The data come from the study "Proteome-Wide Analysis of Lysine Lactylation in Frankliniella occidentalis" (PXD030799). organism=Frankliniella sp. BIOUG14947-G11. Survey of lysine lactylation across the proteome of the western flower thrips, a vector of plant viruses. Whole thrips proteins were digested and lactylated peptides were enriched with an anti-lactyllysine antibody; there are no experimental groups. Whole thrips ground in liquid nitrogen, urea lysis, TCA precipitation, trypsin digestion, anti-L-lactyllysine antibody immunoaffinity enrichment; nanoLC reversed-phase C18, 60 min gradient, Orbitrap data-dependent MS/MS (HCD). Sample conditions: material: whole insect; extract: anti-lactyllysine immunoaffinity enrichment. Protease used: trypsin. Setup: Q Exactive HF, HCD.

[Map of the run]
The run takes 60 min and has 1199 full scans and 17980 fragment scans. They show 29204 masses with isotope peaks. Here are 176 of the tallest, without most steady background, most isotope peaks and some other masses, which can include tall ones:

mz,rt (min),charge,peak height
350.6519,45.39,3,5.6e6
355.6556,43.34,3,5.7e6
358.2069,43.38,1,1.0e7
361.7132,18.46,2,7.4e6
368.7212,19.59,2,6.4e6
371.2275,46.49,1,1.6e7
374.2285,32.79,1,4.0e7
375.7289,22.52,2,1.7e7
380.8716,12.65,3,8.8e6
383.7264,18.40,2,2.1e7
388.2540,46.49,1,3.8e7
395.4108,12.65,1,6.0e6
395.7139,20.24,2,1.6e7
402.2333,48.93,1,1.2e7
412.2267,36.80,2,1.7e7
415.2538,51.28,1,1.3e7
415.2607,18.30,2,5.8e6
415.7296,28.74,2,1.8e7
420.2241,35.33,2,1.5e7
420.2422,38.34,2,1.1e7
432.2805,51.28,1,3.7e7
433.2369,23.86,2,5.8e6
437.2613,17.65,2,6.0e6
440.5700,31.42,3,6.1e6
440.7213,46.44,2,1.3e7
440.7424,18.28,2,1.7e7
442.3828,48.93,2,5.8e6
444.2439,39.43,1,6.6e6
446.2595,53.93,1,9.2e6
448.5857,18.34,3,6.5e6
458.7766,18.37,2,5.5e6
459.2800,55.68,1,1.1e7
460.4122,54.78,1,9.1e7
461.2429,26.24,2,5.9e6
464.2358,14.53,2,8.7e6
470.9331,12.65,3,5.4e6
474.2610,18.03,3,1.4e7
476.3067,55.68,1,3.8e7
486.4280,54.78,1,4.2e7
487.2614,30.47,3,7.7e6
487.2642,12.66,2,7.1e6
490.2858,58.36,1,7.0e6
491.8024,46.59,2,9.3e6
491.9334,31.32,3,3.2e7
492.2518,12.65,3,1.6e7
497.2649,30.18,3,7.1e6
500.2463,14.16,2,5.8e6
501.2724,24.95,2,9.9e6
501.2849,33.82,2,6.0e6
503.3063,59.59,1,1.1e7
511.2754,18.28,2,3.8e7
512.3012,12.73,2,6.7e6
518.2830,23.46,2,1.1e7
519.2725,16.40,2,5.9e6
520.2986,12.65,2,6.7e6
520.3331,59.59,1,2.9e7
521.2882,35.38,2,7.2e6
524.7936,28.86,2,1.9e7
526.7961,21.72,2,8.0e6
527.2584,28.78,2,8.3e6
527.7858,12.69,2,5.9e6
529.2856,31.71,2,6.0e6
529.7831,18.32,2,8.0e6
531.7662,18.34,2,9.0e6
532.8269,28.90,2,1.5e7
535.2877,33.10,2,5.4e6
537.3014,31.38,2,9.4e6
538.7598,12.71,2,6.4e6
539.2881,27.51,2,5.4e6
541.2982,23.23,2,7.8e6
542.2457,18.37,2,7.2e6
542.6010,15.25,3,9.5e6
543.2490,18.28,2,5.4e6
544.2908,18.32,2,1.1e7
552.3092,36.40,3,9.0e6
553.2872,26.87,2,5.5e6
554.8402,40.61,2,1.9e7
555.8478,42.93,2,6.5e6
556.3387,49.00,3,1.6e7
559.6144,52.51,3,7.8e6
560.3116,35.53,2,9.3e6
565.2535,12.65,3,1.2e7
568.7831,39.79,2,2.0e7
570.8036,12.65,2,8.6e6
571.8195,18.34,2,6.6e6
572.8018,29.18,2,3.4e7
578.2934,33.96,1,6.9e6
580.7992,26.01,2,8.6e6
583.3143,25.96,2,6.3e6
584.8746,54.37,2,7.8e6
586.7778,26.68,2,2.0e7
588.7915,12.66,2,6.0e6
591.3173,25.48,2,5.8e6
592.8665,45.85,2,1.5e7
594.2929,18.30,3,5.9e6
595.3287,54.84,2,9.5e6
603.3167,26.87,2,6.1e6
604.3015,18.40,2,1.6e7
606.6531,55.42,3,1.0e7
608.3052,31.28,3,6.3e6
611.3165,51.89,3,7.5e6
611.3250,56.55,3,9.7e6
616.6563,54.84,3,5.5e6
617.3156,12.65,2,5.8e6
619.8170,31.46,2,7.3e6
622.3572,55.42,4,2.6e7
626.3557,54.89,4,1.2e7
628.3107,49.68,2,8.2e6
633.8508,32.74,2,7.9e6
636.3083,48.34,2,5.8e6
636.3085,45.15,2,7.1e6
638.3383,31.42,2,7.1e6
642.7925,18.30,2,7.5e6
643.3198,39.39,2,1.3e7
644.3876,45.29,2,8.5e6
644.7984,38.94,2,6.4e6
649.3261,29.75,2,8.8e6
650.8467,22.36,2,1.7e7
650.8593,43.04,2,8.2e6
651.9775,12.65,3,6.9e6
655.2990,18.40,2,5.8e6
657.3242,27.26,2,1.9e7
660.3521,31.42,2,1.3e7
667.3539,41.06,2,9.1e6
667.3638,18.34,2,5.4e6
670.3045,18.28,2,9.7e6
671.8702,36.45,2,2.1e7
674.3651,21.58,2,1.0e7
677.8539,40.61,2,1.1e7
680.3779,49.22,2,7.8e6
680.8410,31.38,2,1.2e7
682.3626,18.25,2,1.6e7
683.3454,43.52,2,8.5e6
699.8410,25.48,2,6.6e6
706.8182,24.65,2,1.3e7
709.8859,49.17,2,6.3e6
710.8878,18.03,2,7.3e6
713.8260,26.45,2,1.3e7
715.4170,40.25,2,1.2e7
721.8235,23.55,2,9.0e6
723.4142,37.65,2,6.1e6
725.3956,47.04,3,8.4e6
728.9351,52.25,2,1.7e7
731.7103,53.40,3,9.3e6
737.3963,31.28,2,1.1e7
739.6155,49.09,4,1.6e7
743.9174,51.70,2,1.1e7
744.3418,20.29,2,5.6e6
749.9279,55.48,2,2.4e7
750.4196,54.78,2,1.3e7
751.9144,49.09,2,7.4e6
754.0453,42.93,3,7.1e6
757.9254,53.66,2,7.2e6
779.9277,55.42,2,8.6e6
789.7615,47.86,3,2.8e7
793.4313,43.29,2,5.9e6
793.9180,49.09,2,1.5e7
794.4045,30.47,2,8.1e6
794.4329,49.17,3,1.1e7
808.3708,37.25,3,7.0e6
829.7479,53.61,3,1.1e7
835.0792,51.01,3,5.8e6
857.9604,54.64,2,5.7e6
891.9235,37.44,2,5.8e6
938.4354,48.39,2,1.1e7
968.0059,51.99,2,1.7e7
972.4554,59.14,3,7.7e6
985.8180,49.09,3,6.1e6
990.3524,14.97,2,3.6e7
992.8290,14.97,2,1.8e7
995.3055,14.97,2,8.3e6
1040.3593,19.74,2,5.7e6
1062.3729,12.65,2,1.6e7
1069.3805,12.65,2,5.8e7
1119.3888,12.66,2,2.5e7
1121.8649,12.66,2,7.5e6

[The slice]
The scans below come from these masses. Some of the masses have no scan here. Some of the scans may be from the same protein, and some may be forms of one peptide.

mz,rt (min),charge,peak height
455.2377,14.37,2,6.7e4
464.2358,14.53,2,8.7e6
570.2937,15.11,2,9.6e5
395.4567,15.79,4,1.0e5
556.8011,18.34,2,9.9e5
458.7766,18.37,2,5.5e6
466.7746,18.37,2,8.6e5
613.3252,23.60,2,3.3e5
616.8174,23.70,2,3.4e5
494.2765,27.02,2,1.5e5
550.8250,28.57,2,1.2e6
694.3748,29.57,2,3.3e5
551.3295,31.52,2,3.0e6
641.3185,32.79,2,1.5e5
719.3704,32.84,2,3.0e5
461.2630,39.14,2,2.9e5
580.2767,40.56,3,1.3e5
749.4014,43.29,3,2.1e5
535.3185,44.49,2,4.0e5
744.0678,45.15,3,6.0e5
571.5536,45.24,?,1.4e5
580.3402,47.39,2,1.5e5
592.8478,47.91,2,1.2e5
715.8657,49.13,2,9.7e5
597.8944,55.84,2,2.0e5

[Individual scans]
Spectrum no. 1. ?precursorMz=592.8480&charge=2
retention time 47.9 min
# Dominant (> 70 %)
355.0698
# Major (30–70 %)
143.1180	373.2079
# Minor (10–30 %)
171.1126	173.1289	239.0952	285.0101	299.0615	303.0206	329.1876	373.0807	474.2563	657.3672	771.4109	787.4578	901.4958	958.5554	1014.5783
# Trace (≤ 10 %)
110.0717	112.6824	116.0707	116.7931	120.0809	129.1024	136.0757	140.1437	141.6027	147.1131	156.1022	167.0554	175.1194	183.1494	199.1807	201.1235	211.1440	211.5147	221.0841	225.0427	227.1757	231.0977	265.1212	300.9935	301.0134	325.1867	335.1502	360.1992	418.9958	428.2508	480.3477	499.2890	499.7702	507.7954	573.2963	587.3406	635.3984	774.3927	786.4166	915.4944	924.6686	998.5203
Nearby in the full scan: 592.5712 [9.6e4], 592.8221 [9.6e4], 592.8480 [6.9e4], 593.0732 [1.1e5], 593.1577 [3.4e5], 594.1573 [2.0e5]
Peak annotations: 147.1131 -> y1 +K, 373.2079 -> y3 +PE, 474.2563 -> y4 +T, 587.3406 -> y5 +L, 787.4578 -> y6 +K[+72.0211], 901.4958 -> y7 +N, 1014.5783 -> y8 +L, 507.7954 -> y8 2+, 171.1126 -> b2 +GI, 129.1024 -> y1-H2O, 143.1180 -> a2, 428.2508 -> int. LNK[+72.0211]
Assignment: GILNK[+72.0211]LTPEK (0.90)
Source protein: Eukaryotic translation initiation factor 4 gamma 3 isoform X1 (LOC113207896, A0A6J1SI90, Frankliniella occidentalis)

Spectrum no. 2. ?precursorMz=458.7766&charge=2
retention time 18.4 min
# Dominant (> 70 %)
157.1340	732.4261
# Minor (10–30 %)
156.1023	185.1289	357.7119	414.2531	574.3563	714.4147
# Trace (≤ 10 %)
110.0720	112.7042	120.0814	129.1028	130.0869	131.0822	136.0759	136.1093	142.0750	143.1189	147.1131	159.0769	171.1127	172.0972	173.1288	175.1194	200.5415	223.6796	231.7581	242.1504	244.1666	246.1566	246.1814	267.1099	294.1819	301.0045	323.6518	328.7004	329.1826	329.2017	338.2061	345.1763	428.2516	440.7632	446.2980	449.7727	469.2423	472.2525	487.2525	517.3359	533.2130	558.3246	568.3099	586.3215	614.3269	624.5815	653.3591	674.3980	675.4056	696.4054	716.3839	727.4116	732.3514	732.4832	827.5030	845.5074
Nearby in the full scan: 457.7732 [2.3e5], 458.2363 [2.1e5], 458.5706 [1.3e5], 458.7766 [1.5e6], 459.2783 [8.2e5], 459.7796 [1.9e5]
Peak annotations: 147.1131 -> y1 +K, 246.1814 -> y2 +V, 446.2980 -> y3 +K[+72.0211], 517.3359 -> y4 +A, 574.3563 -> y5 +G, 675.4056 -> y6 +T, 338.2061 -> y6 2+, 732.4261 -> y7 +G, 845.5074 -> y8 +L, 185.1289 -> b2 +AL, 242.1504 -> b3 +G, 129.1028 -> y1-H2O, 130.0869 -> y1-NH3, 329.2017 -> y6-H2O 2+, 714.4147 -> y7-H2O, 357.7119 -> y7-H2O 2+, 827.5030 -> y8-H2O, 414.2531 -> y8-H2O 2+, 653.3591 -> b7-H2O, 157.1340 -> a2, 449.7727 -> precursor-H2O 2+, 131.0822 -> int. GT-CO, 143.1189 -> int. LG-CO, 159.0769 -> int. GT, 171.1127 -> int. LG, 329.1826 -> int. GAK[+72.0211], 428.2516 -> int. GAK[+72.0211]V
Assignment: ALGTGAK[+72.0211]VK (0.90)
Source protein: Cytochrome b-c1 complex subunit 2, mitochondrial (LOC113211548, A0A6J1SWX1, Frankliniella occidentalis)

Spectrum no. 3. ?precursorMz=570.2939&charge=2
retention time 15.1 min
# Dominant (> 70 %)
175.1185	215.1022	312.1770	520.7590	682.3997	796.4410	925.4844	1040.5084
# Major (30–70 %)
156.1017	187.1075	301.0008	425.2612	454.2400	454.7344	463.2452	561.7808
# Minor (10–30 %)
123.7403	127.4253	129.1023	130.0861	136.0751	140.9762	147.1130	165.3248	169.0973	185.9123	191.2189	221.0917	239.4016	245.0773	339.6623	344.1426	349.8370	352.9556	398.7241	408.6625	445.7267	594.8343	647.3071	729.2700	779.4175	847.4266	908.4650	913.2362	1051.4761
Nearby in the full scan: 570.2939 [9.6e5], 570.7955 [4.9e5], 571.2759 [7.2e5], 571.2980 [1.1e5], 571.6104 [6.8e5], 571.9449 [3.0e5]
Peak annotations: 175.1185 -> y1 +R, 312.1770 -> y2 +H, 425.2612 -> y3 +I, 682.3997 -> y5 +GK[+72.0211], 796.4410 -> y6 +N, 398.7241 -> y6 2+, 925.4844 -> y7 +E, 463.2452 -> y7 2+, 1040.5084 -> y8 +D, 520.7590 -> y8 2+, 215.1022 -> b2 +VD, 344.1426 -> b3 +E, 779.4175 -> y6-NH3, 908.4650 -> y7-NH3, 454.2400 -> y7-H2O 2+, 454.7344 -> y7-NH3 2+, 187.1075 -> a2, 561.7808 -> precursor-NH3 2+, 245.0773 -> int. DE
Assignment: VDENGK[+72.0211]IHR (0.90)
Source protein: Ubiquitin-40S ribosomal protein S27a (LOC113203885, A0A6J1S5W8, Frankliniella occidentalis)

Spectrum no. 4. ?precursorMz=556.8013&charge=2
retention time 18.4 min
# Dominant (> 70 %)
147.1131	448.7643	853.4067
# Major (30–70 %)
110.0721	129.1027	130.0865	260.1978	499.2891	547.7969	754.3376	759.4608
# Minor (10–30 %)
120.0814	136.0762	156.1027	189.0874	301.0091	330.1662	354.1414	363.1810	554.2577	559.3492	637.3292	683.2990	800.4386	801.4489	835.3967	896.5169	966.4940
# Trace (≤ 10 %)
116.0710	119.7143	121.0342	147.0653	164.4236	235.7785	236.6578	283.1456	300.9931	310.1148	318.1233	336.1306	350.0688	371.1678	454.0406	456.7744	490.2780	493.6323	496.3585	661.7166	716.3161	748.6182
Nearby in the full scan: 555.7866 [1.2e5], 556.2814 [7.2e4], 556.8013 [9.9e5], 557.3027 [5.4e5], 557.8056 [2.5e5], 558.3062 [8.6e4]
Peak annotations: 147.1131 -> y1 +K, 260.1978 -> y2 +I, 559.3492 -> y5 +EAV, 759.4608 -> y6 +K[+72.0211], 896.5169 -> y7 +H, 448.7643 -> y7 2+, 499.2891 -> y8 2+ +T, 354.1414 -> b3 +DTH, 554.2577 -> b4 +K[+72.0211], 683.2990 -> b5 +E, 754.3376 -> b6 +A, 853.4067 -> b7 +V, 966.4940 -> b8 +I, 129.1027 -> y1-H2O, 130.0865 -> y1-NH3, 490.2780 -> y8-H2O 2+, 336.1306 -> b3-H2O, 835.3967 -> b7-H2O, 189.0874 -> a2, 547.7969 -> precursor-H2O 2+, 330.1662 -> int. K[+72.0211]E, 110.0721 -> imm. H
Assignment: DTHK[+72.0211]EAVIK (0.90)
Source protein: Phosphotransferase (LOC113214981, A0A9C6X311, Frankliniella occidentalis)

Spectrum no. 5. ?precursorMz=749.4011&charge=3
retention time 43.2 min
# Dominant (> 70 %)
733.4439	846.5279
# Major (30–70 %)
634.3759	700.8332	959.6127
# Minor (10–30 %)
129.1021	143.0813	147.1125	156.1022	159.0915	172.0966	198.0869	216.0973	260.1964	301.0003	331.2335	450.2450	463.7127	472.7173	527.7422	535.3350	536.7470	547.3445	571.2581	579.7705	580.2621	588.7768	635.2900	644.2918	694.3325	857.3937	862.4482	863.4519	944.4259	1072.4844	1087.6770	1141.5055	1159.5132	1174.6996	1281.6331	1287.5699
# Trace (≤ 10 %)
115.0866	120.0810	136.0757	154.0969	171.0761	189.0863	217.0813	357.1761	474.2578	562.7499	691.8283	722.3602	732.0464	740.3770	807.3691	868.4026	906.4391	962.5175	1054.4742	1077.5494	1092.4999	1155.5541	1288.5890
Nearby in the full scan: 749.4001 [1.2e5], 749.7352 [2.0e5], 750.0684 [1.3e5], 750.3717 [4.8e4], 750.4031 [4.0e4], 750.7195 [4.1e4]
Peak annotations: 147.1125 -> y1 +K, 260.1964 -> y2 +L, 331.2335 -> y3 +A, 143.0813 -> b2 +AA, 450.2450 -> b5 +AVH, 694.3325 -> b7 +PM[+15.9949], 857.3937 -> b8 +Y, 944.4259 -> b9 +S, 472.7173 -> b9 2+, 1072.4844 -> b10 +Q, 536.7470 -> b10 2+, 1159.5132 -> b11 +S, 580.2621 -> b11 2+, 1287.5699 -> b12 +Q, 644.2918 -> b12 2+, 700.8332 -> b13 2+ +L, 129.1021 -> y1-H2O, 463.7127 -> b9-H2O 2+, 1054.4742 -> b10-H2O, 527.7422 -> b10-H2O 2+, 1141.5055 -> b11-H2O, 571.2581 -> b11-H2O 2+, 635.2900 -> b12-H2O 2+, 691.8283 -> b13-H2O 2+, 115.0866 -> a2, 136.0757 -> imm. Y
Assignment: AAAVHPM[+15.9949]YSQSQLLVSK[+86.0368]ALK with an M+2 precursor (0.85)
Source protein: Vitellogenin-1-like (LOC127748935, A0A9C6TUZ5, Frankliniella occidentalis)

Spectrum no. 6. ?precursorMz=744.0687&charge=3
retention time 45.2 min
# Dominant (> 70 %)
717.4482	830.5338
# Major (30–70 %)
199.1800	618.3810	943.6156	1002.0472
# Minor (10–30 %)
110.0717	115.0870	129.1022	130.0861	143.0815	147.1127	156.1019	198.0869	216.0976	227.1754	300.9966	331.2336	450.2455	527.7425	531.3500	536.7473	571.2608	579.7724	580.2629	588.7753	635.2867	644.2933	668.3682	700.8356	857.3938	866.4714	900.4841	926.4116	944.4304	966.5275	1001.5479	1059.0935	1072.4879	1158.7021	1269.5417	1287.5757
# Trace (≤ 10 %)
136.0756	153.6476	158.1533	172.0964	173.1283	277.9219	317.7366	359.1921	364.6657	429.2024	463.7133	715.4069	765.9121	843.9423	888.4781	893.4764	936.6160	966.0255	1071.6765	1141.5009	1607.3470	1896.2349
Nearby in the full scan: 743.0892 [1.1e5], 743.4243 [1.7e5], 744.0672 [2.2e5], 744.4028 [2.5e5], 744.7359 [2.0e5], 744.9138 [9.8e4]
Peak annotations: 147.1127 -> y1 +K, 331.2336 -> y3 +AL, 531.3500 -> y4 +K[+72.0211], 618.3810 -> y5 +S, 717.4482 -> y6 +V, 830.5338 -> y7 +L, 943.6156 -> y8 +L, 1071.6765 -> y9 +Q, 1158.7021 -> y10 +S, 143.0815 -> b2 +AA, 450.2455 -> b5 +AVH, 857.3938 -> b8 +PM[+15.9949]Y, 429.2024 -> b8 2+, 944.4304 -> b9 +S, 1072.4879 -> b10 +Q, 536.7473 -> b10 2+, 580.2629 -> b11 2+ +S, 1287.5757 -> b12 +Q, 644.2933 -> b12 2+, 700.8356 -> b13 2+ +L, 129.1022 -> y1-H2O, 130.0861 -> y1-NH3, 926.4116 -> b9-H2O, 463.7133 -> b9-H2O 2+, 527.7425 -> b10-H2O 2+, 1141.5009 -> b11-H2O, 571.2608 -> b11-H2O 2+, 635.2867 -> b12-H2O 2+, 115.0870 -> a2, 198.0869 -> int. SQ-H2O, 199.1800 -> int. LL-CO, 216.0976 -> int. SQ, 227.1754 -> int. LL, 359.1921 -> int. SK[+72.0211]A, 110.0717 -> imm. H, 136.0756 -> imm. Y
Assignment: AAAVHPM[+15.9949]YSQSQLLVSK[+72.0211]ALK (0.90)
Source protein: Vitellogenin-1-like (LOC127748935, A0A9C6TUZ5, Frankliniella occidentalis)

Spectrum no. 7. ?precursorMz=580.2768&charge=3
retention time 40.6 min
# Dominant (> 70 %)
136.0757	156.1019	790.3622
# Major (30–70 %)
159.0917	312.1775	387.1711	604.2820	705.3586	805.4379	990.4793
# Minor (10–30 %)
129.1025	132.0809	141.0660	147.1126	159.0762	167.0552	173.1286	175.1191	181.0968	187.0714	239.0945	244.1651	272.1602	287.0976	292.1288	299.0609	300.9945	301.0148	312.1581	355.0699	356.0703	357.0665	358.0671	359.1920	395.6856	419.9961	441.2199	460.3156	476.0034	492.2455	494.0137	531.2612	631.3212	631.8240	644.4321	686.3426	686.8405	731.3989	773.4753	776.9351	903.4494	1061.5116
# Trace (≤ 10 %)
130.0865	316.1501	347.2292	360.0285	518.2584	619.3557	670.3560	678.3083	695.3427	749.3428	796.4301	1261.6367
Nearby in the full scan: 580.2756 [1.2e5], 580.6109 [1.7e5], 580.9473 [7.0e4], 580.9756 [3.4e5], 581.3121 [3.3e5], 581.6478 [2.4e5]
Peak annotations: 175.1191 -> y1 +R, 312.1775 -> y2 +H, 441.2199 -> y3 +E, 604.2820 -> y4 +Y, 790.3622 -> y5 +W, 395.6856 -> y5 2+, 903.4494 -> y6 +I, 990.4793 -> y7 +S, 1061.5116 -> y8 +A, 531.2612 -> y8 2+, 1261.6367 -> y9 +K[+72.0211], 631.3212 -> y9 2+, 695.3427 -> y10 2+ +Q, 518.2584 -> y11 3+ +Y, 187.0714 -> b2 +AD, 678.3083 -> b5 +YQK[+72.0211], 749.3428 -> b6 +A, 387.1711 -> y5-NH3 2+, 686.3426 -> y10-H2O 2+, 686.8405 -> y10-NH3 2+, 159.0762 -> a2, 244.1651 -> int. K[+72.0211]A-CO, 272.1602 -> int. K[+72.0211]A, 292.1288 -> int. YQ, 359.1920 -> int. K[+72.0211]AS, 492.2455 -> int. YQK[+72.0211], 136.0757 -> imm. Y, 159.0917 -> imm. W, 631.8240 -> y9 2+ 13C
Assignment: ADYQK[+72.0211]ASIWYEHR (0.90)
Source protein: Isocitrate dehydrogenase [NADP] (LOC113207798, A0A6J1SLU7, Frankliniella occidentalis)

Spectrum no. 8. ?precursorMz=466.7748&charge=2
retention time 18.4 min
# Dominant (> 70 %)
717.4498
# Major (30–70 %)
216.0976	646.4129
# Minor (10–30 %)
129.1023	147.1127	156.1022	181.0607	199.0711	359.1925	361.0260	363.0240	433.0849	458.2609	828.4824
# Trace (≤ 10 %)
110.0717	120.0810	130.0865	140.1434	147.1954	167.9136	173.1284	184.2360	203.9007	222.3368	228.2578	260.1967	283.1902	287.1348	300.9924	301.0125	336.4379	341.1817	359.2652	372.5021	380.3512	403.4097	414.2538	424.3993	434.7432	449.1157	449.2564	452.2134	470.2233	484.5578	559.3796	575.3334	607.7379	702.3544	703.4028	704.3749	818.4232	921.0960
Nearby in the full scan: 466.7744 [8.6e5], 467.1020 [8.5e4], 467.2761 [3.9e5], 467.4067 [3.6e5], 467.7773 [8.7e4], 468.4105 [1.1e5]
Peak annotations: 147.1127 -> y1 +K, 260.1967 -> y2 +L, 359.2652 -> y3 +V, 559.3796 -> y4 +K[+72.0211], 646.4129 -> y5 +S, 717.4498 -> y6 +A, 216.0976 -> b2 +SQ, 287.1348 -> b3 +A, 129.1023 -> y1-H2O, 130.0865 -> y1-NH3, 828.4824 -> y7-NH3, 414.2538 -> y7-H2O 2+, 199.0711 -> b2-NH3, 458.2609 -> precursor-NH3 2+, 341.1817 -> int. ASK[+72.0211]-H2O, 359.1925 -> int. ASK[+72.0211]
Assignment: SQASK[+72.0211]VLK (0.90)
Source protein: 6-phosphogluconate dehydrogenase, decarboxylating (LOC113218219, A0A6J1TRY3, Frankliniella occidentalis)

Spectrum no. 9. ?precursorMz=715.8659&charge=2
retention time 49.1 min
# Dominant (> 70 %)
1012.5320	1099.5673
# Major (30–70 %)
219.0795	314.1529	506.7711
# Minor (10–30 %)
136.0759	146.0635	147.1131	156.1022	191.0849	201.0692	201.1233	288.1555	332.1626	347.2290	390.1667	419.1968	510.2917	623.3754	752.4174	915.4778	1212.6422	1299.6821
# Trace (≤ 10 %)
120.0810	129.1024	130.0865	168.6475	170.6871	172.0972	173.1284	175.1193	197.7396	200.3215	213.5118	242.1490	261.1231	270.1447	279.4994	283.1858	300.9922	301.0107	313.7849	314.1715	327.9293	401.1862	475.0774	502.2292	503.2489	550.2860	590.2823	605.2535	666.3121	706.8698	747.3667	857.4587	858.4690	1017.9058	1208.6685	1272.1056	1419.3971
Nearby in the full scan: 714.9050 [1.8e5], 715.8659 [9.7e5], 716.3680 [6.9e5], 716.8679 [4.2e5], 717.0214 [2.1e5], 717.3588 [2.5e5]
Peak annotations: 147.1131 -> y1 +K, 347.2290 -> y2 +K[+72.0211], 510.2917 -> y3 +Y, 623.3754 -> y4 +I, 752.4174 -> y5 +E, 915.4778 -> y6 +Y, 1012.5320 -> y7 +P, 506.7711 -> y7 2+, 1099.5673 -> y8 +S, 550.2860 -> y8 2+, 1212.6422 -> y9 +I, 1299.6821 -> y10 +S, 219.0795 -> b2 +MS, 332.1626 -> b3 +I, 419.1968 -> b4 +S, 129.1024 -> y1-H2O, 130.0865 -> y1-NH3, 201.0692 -> b2-H2O, 314.1529 -> b3-H2O, 401.1862 -> b4-H2O, 191.0849 -> a2, 173.1284 -> int. SI-CO, 201.1233 -> int. SI, 261.1231 -> int. PY, 270.1447 -> int. SIS-H2O, 288.1555 -> int. SIS, 390.1667 -> int. PYE, 503.2489 -> int. PYEI, 666.3121 -> int. PYEIY, 136.0759 -> imm. Y
Assignment: MSISPYEIYK[+72.0211]K (0.90)
Source protein: D-altritol 5-dehydrogenase (LOC113215677, A0A9C6XDX9, Frankliniella occidentalis)

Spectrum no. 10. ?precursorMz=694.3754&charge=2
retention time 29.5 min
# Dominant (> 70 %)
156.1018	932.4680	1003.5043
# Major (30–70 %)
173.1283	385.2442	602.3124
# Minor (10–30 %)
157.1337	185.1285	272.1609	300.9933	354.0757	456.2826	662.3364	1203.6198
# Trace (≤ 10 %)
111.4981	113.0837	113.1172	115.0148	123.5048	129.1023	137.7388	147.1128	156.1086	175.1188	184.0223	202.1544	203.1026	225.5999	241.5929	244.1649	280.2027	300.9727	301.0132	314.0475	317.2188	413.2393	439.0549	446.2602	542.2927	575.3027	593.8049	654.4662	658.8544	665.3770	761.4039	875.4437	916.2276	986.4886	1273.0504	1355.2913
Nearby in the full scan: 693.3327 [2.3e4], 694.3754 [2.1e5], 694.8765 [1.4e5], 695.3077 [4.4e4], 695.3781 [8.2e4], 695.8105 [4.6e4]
Peak annotations: 147.1128 -> y1 +K, 317.2188 -> y3 +AV, 446.2602 -> y4 +E, 575.3027 -> y5 +E, 662.3364 -> y6 +S, 761.4039 -> y7 +V, 875.4437 -> y8 +N, 932.4680 -> y9 +G, 1003.5043 -> y10 +A, 1203.6198 -> y11 +K[+72.0211], 602.3124 -> y11 2+, 658.8544 -> y12 2+ +L, 185.1285 -> b2 +AL, 385.2442 -> b3 +K[+72.0211], 456.2826 -> b4 +A, 129.1023 -> y1-H2O, 593.8049 -> y11-NH3 2+, 157.1337 -> a2, 244.1649 -> int. K[+72.0211]A-CO, 272.1609 -> int. K[+72.0211]A
Assignment: ALK[+72.0211]AGNVSEEAVK (0.90)
Source protein: Cytochrome b-c1 complex subunit 2, mitochondrial (LOC113211548, A0A6J1SWX1, Frankliniella occidentalis)

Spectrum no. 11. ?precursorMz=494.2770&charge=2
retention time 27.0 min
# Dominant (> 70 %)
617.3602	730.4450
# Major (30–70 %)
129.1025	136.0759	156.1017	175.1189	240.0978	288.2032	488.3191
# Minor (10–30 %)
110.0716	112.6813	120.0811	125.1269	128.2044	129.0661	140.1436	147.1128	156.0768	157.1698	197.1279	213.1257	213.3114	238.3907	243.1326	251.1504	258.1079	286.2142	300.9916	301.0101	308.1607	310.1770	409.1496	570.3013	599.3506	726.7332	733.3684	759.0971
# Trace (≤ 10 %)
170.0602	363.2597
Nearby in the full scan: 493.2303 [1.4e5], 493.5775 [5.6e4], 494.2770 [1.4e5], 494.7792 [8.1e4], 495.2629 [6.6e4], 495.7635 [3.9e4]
Peak annotations: 175.1189 -> y1 +R, 288.2032 -> y2 +I, 488.3191 -> y3 +K[+72.0211], 617.3602 -> y4 +E, 730.4450 -> y5 +I, 258.1079 -> b2 +QE, 599.3506 -> y4-H2O, 240.0978 -> b2-H2O, 243.1326 -> int. EI
Assignment: QEIEK[+72.0211]IR (0.20); QEIEK[+72.0211]LR (0.20); QELEK[+72.0211]IR (0.20); QELEK[+72.0211]LR (0.20)
Leucine and isoleucine cannot be told apart here.
Source protein: Uncharacterized protein LOC113205965 (LOC113205965, A0A9C6WU98, Frankliniella occidentalis)

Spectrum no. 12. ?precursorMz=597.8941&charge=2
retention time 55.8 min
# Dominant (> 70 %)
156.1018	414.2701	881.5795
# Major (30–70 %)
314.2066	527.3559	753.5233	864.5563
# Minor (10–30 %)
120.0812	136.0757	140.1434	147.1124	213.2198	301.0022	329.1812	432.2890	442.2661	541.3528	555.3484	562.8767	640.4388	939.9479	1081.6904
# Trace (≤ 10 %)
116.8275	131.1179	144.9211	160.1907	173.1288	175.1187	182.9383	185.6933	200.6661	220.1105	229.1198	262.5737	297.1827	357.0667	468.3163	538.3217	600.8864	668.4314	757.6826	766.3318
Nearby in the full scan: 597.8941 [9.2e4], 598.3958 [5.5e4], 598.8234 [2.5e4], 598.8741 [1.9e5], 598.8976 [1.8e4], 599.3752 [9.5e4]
Peak annotations: 147.1124 -> y1 +K, 414.2701 -> y4 +PGI, 527.3559 -> y5 +L, 640.4388 -> y6 +I, 753.5233 -> y7 +L, 881.5795 -> y8 +Q, 1081.6904 -> y9 +K[+72.0211], 541.3528 -> y9 2+, 314.2066 -> b2 +IK[+72.0211], 442.2661 -> b3 +Q, 555.3484 -> b4 +L, 668.4314 -> b5 +I, 864.5563 -> y8-NH3, 297.1827 -> b2-NH3, 538.3217 -> b4-NH3, 329.1812 -> int. K[+72.0211]Q, 468.3163 -> int. QLIL
Assignment: IK[+72.0211]QLILPGIK (0.90)
Source protein: Phosphotransferase (LOC113214981, A0A9C6X311, Frankliniella occidentalis)

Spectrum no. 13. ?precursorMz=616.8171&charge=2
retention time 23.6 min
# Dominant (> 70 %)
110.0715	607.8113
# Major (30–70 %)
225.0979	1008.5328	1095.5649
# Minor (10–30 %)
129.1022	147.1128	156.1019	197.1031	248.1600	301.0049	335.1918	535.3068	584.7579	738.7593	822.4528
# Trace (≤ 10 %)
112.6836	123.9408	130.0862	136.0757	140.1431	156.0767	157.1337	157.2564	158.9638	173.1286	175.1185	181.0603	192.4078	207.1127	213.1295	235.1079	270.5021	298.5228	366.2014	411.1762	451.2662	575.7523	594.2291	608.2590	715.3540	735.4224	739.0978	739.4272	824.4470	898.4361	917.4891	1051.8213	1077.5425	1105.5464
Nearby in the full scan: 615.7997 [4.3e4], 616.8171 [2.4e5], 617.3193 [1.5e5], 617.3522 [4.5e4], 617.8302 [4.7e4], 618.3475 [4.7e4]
Peak annotations: 147.1128 -> y1 +K, 248.1600 -> y2 +T, 335.1918 -> y3 +S, 535.3068 -> y4 +K[+72.0211], 735.4224 -> y6 +SL, 822.4528 -> y7 +S, 1008.5328 -> y8 +W, 1095.5649 -> y9 +S, 225.0979 -> b2 +HS, 411.1762 -> b3 +W, 898.4361 -> b7, 129.1022 -> y1-H2O, 130.0862 -> y1-NH3, 197.1031 -> a2, 607.8113 -> precursor-H2O 2+, 110.0715 -> imm. H
Assignment: HSWSSLK[+72.0211]STK (0.90)
Source protein: Cytochrome c1, heme protein, mitochondrial (LOC113204004, A0A6J1S2D9, Frankliniella occidentalis)

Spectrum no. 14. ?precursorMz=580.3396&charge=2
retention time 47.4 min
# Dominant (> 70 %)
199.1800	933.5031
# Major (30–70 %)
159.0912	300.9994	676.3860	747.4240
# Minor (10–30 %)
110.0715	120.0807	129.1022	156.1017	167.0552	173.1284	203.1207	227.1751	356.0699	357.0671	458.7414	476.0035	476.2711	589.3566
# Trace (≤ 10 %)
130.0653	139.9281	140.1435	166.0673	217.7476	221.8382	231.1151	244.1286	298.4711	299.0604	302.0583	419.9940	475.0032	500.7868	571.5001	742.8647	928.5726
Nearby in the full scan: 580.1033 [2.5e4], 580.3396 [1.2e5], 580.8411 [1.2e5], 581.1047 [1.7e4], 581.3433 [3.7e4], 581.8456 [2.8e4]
Peak annotations: 476.2711 -> y3 +K[+72.0211]EK, 589.3566 -> y4 +I, 676.3860 -> y5 +S, 747.4240 -> y6 +A, 933.5031 -> y7 +W, 227.1751 -> b2 +II, 129.1022 -> y1-H2O, 458.7414 -> y7-NH3 2+, 199.1800 -> a2, 159.0912 -> imm. W
Assignment: IIWASIK[+72.0211]EK (0.80); IIWASIKEK[+72.0211] (0.05)
Localization is not certain.
Source protein: Isocitrate dehydrogenase [NADP] (LOC113207798, A0A6J1SLU7, Frankliniella occidentalis)

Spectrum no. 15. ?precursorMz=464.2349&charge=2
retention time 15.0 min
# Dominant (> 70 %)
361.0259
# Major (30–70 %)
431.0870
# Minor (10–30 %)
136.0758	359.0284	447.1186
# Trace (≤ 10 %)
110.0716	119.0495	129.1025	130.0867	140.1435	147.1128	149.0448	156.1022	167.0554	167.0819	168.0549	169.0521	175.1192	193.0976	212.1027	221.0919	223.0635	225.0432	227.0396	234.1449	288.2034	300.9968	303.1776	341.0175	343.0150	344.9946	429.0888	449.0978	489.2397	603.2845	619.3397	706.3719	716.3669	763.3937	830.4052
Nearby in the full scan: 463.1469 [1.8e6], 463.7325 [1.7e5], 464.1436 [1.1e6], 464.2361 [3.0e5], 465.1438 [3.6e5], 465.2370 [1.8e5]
Peak annotations: 147.1128 -> y1 +K, 234.1449 -> y2 +S, 619.3397 -> y7, 706.3719 -> y8 +S, 763.3937 -> y9 +G, 221.0919 -> b2 +YG, 129.1025 -> y1-H2O, 130.0867 -> y1-NH3, 193.0976 -> a2, 136.0758 -> imm. Y
Assignment: YGSGAGSLSK with an M+1 precursor (0.90)
Source protein: Cytochrome b-c1 complex subunit 2, mitochondrial (LOC113211548, A0A6J1SWX1, Frankliniella occidentalis)

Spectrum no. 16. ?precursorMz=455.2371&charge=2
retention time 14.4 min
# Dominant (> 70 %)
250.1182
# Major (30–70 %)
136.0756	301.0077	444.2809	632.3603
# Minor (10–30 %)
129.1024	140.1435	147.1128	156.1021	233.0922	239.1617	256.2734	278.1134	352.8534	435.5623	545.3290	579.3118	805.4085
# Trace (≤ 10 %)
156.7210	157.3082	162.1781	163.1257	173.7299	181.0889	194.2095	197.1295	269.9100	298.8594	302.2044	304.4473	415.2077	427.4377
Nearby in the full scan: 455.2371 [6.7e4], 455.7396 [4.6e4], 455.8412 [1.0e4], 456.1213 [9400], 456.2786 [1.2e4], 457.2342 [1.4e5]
Peak annotations: 147.1128 -> y1 +K, 444.2809 -> y3 +PK[+72.0211], 545.3290 -> y4 +T, 632.3603 -> y5 +S, 278.1134 -> b2 +NY, 129.1024 -> y1-H2O, 250.1182 -> a2, 136.0756 -> imm. Y
Assignment: NYSTPK[+72.0211]K (0.90)
Source protein: Ubiquitin-40S ribosomal protein S27a (LOC113203885, A0A6J1S5W8, Frankliniella occidentalis)

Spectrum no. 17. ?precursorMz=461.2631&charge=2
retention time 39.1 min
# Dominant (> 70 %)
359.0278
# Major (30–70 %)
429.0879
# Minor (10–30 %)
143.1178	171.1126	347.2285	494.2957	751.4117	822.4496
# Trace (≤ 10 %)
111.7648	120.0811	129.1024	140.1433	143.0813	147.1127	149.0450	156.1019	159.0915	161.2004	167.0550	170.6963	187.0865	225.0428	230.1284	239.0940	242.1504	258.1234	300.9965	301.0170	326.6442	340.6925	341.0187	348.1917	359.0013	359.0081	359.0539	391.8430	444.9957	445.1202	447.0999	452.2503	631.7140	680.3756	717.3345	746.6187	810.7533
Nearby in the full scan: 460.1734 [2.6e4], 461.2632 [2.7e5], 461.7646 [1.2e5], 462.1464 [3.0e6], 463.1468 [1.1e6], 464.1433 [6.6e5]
Peak annotations: 147.1127 -> y1 +K, 347.2285 -> y2 +K[+72.0211], 494.2957 -> y3 +F, 680.3756 -> y4 +W, 340.6925 -> y4 2+, 751.4117 -> y5 +A, 822.4496 -> y6 +A, 171.1126 -> b2 +VA, 242.1504 -> b3 +A, 129.1024 -> y1-H2O, 143.1178 -> a2, 120.0811 -> imm. F, 159.0915 -> imm. W
Assignment: VAAWFK[+72.0211]K (0.90)
Source protein: Glutathione S-transferase 1-like (LOC113212181, A0A6J1T4N1, Frankliniella occidentalis)

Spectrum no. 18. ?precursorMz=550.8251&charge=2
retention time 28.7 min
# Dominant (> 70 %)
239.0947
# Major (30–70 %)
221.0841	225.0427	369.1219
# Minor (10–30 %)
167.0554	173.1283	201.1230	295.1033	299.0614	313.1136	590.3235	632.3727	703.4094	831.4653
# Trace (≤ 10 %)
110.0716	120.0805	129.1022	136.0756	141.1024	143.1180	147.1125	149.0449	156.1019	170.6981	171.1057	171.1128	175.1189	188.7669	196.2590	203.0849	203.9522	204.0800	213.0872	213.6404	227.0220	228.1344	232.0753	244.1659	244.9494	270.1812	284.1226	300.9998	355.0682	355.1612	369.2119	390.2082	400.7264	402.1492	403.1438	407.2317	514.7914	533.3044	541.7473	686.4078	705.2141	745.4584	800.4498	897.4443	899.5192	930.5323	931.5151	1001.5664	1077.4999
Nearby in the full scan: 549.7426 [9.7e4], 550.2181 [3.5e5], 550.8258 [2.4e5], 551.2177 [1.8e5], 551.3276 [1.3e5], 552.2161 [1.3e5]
Peak annotations: 175.1189 -> y1 +R, 390.2082 -> y4 +AGS, 590.3235 -> y5 +K[+72.0211], 703.4094 -> y6 +I, 831.4653 -> y7 +Q, 930.5323 -> y8 +V, 1001.5664 -> y9 +A, 171.1128 -> b2 +VA, 270.1812 -> b3 +V, 407.2317 -> y7-H2O 2+, 143.1180 -> a2
Assignment: VAVQIK[+72.0211]AGSR (0.90)
Source protein: Cytochrome b-c1 complex subunit 2, mitochondrial (LOC113211548, A0A6J1SWX1, Frankliniella occidentalis)

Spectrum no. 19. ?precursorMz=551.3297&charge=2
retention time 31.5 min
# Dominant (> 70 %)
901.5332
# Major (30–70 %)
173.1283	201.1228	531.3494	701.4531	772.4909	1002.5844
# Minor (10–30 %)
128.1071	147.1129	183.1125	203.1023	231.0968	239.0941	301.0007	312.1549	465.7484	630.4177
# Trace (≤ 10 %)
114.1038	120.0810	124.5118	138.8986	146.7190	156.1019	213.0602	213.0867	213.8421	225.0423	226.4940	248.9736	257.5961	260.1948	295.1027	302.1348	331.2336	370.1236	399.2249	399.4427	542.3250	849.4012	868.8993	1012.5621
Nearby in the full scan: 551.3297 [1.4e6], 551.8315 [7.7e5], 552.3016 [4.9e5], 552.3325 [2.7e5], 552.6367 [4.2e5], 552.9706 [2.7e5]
Peak annotations: 147.1129 -> y1 +K, 260.1948 -> y2 +L, 331.2336 -> y3 +A, 531.3494 -> y4 +K[+72.0211], 630.4177 -> y5 +V, 701.4531 -> y6 +A, 772.4909 -> y7 +A, 901.5332 -> y8 +E, 1002.5844 -> y9 +T, 201.1228 -> b2 +VT, 183.1125 -> b2-H2O, 312.1549 -> b3-H2O, 173.1283 -> a2, 542.3250 -> precursor-H2O 2+, 203.1023 -> int. TE-CO, 213.0867 -> int. TE-H2O, 231.0968 -> int. TE, 302.1348 -> int. TEA
Assignment: VTEAAVK[+72.0211]ALK (0.90)
Source protein: Cytochrome b-c1 complex subunit 2, mitochondrial (LOC113211548, A0A6J1SWX1, Frankliniella occidentalis)

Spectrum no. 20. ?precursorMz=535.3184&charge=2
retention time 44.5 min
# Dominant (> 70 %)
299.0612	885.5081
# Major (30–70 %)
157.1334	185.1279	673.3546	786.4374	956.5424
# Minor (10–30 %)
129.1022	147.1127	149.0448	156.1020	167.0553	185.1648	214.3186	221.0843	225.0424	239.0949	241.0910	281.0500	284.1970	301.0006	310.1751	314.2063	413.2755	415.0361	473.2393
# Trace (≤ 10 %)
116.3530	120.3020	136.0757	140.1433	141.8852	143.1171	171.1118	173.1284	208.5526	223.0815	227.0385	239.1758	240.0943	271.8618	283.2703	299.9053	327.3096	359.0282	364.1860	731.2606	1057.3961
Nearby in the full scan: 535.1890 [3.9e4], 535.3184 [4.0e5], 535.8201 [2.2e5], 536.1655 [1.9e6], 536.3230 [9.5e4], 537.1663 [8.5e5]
Peak annotations: 147.1127 -> y1 +K, 310.1751 -> y2 +Y, 473.2393 -> y3 +Y, 673.3546 -> y4 +K[+72.0211], 786.4374 -> y5 +L, 885.5081 -> y6 +V, 956.5424 -> y7 +A, 185.1279 -> b2 +LA, 284.1970 -> b3 +V, 129.1022 -> y1-H2O, 157.1334 -> a2, 143.1171 -> int. AV-CO, 171.1118 -> int. AV, 314.2063 -> int. LK[+72.0211], 364.1860 -> int. K[+72.0211]Y, 413.2755 -> int. VLK[+72.0211], 136.0757 -> imm. Y
Assignment: LAVLK[+72.0211]YYK (0.90)
Source protein: Ubiquitin-40S ribosomal protein S27a (LOC113203885, A0A6J1S5W8, Frankliniella occidentalis)

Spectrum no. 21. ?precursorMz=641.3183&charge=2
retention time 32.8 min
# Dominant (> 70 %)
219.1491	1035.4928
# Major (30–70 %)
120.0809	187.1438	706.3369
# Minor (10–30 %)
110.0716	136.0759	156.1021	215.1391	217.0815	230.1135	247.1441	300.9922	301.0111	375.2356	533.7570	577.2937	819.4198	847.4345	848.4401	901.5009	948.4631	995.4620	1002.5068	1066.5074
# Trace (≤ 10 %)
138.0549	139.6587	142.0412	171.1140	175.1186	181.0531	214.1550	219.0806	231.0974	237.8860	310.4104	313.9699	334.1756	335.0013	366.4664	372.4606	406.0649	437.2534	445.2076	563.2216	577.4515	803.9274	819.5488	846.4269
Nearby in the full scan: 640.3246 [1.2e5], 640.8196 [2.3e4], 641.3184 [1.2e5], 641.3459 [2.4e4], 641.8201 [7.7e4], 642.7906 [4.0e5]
Peak annotations: 175.1186 -> y1 +R, 375.2356 -> y2 +K[+72.0211], 577.2937 -> y4 +SD, 706.3369 -> y5 +E, 819.4198 -> y6 +I, 948.4631 -> y7 +E, 1035.4928 -> y8 +S, 247.1441 -> b2 +FV, 334.1756 -> b3 +S, 445.2076 -> b4-H2O, 219.1491 -> a2, 217.0815 -> int. SE, 120.0809 -> imm. F
Assignment: FVSEIESDK[+72.0211]R (0.90)
Source protein: Phosphotransferase (LOC113214981, A0A9C6X311, Frankliniella occidentalis)

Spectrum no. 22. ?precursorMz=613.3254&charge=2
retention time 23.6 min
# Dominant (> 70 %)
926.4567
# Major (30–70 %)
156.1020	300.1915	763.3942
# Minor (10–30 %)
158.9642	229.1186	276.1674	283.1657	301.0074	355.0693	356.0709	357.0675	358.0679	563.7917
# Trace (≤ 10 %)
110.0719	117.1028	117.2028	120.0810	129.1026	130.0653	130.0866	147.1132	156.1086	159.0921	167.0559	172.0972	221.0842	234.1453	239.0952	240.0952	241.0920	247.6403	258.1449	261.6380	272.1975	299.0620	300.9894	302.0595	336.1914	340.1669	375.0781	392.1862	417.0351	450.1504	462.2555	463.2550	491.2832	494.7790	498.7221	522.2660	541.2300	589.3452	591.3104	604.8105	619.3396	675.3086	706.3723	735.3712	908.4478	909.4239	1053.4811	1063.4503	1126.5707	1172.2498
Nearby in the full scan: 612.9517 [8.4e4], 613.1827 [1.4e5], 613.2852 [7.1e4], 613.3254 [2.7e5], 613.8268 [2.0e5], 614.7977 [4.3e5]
Peak annotations: 147.1132 -> y1 +K, 234.1453 -> y2 +S, 491.2832 -> y5 +GSL, 619.3396 -> y7 +GA, 706.3723 -> y8 +S, 763.3942 -> y9 +G, 926.4567 -> y10 +Y, 1126.5707 -> y11 +K[+72.0211], 563.7917 -> y11 2+, 300.1915 -> b2 +VK[+72.0211], 463.2550 -> b3 +Y, 735.3712 -> b7, 129.1026 -> y1-H2O, 130.0866 -> y1-NH3, 908.4478 -> y10-H2O, 909.4239 -> y10-NH3, 283.1657 -> b2-NH3, 272.1975 -> a2, 604.8105 -> precursor-NH3 2+, 258.1449 -> int. GSL
Assignment: VK[+72.0211]YGSGAGSLSK (0.90)
Source protein: Cytochrome b-c1 complex subunit 2, mitochondrial (LOC113211548, A0A6J1SWX1, Frankliniella occidentalis)

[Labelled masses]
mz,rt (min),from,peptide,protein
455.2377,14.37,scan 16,NYSTPK[+72.0211]K,Ubiquitin-40S ribosomal protein S27a (A0A6J1S5W8)
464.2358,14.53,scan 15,YGSGAGSLSK with an M+1 precursor,"Cytochrome b-c1 complex subunit 2, mitochondrial (A0A6J1SWX1)"
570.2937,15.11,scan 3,VDENGK[+72.0211]IHR,Ubiquitin-40S ribosomal protein S27a (A0A6J1S5W8)
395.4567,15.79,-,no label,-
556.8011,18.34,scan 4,DTHK[+72.0211]EAVIK,Phosphotransferase (A0A9C6X311)
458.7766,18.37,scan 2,ALGTGAK[+72.0211]VK,"Cytochrome b-c1 complex subunit 2, mitochondrial (A0A6J1SWX1)"
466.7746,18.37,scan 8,SQASK[+72.0211]VLK,"6-phosphogluconate dehydrogenase, decarboxylating (A0A6J1TRY3)"
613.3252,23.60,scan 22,VK[+72.0211]YGSGAGSLSK,"Cytochrome b-c1 complex subunit 2, mitochondrial (A0A6J1SWX1)"
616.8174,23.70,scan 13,HSWSSLK[+72.0211]STK,"Cytochrome c1, heme protein, mitochondrial (A0A6J1S2D9)"
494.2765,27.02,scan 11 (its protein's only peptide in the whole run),QEIEK[+72.0211]IR (I or L uncertain),Uncharacterized protein LOC113205965 (A0A9C6WU98) (rests on one peptide)
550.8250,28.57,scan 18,VAVQIK[+72.0211]AGSR,"Cytochrome b-c1 complex subunit 2, mitochondrial (A0A6J1SWX1)"
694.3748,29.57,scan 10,ALK[+72.0211]AGNVSEEAVK,"Cytochrome b-c1 complex subunit 2, mitochondrial (A0A6J1SWX1)"
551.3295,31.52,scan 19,VTEAAVK[+72.0211]ALK,"Cytochrome b-c1 complex subunit 2, mitochondrial (A0A6J1SWX1)"
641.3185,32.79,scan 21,FVSEIESDK[+72.0211]R,Phosphotransferase (A0A9C6X311)
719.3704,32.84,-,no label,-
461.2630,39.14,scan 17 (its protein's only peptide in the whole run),VAAWFK[+72.0211]K,Glutathione S-transferase 1-like (A0A6J1T4N1) (rests on one peptide)
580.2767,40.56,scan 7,ADYQK[+72.0211]ASIWYEHR,Isocitrate dehydrogenase [NADP] (A0A6J1SLU7)
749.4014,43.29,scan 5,AAAVHPM[+15.9949]YSQSQLLVSK[+86.0368]ALK with an M+2 precursor,Vitellogenin-1-like (A0A9C6TUZ5)
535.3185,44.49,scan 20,LAVLK[+72.0211]YYK,Ubiquitin-40S ribosomal protein S27a (A0A6J1S5W8)
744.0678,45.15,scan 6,AAAVHPM[+15.9949]YSQSQLLVSK[+72.0211]ALK,Vitellogenin-1-like (A0A9C6TUZ5)
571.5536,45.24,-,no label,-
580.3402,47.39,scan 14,IIWASIK[+72.0211]EK (site uncertain),Isocitrate dehydrogenase [NADP] (A0A6J1SLU7)
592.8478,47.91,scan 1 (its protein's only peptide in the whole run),GILNK[+72.0211]LTPEK,Eukaryotic translation initiation factor 4 gamma 3 isoform X1 (A0A6J1SI90) (rests on one peptide)
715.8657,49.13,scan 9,MSISPYEIYK[+72.0211]K,D-altritol 5-dehydrogenase (A0A9C6XDX9)
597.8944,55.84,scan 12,IK[+72.0211]QLILPGIK,Phosphotransferase (A0A9C6X311)

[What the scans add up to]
- Scans 2, 10, 15, 18, 19 and 22: 6 peptides of Cytochrome b-c1 complex subunit 2, mitochondrial (LOC113211548, A0A6J1SWX1, Frankliniella occidentalis). These scans cover residues 56-65, 282-300 and 340-359 of its 441 residues.
- Scans 3, 16 and 20: 3 peptides of Ubiquitin-40S ribosomal protein S27a (LOC113203885, A0A6J1S5W8, Frankliniella occidentalis). These scans cover residues 82-88 and 98-114 of its 154 residues.
- Scans 4, 12 and 21: 3 peptides of Phosphotransferase (LOC113214981, A0A9C6X311, Frankliniella occidentalis). These scans cover residues 59-67, 343-352 and 432-441 of its 466 residues.
- Scans 7 and 14: 2 peptides of Isocitrate dehydrogenase [NADP] (LOC113207798, A0A6J1SLU7, Frankliniella occidentalis). These scans cover residues 58-66 and 272-284 of its 446 residues.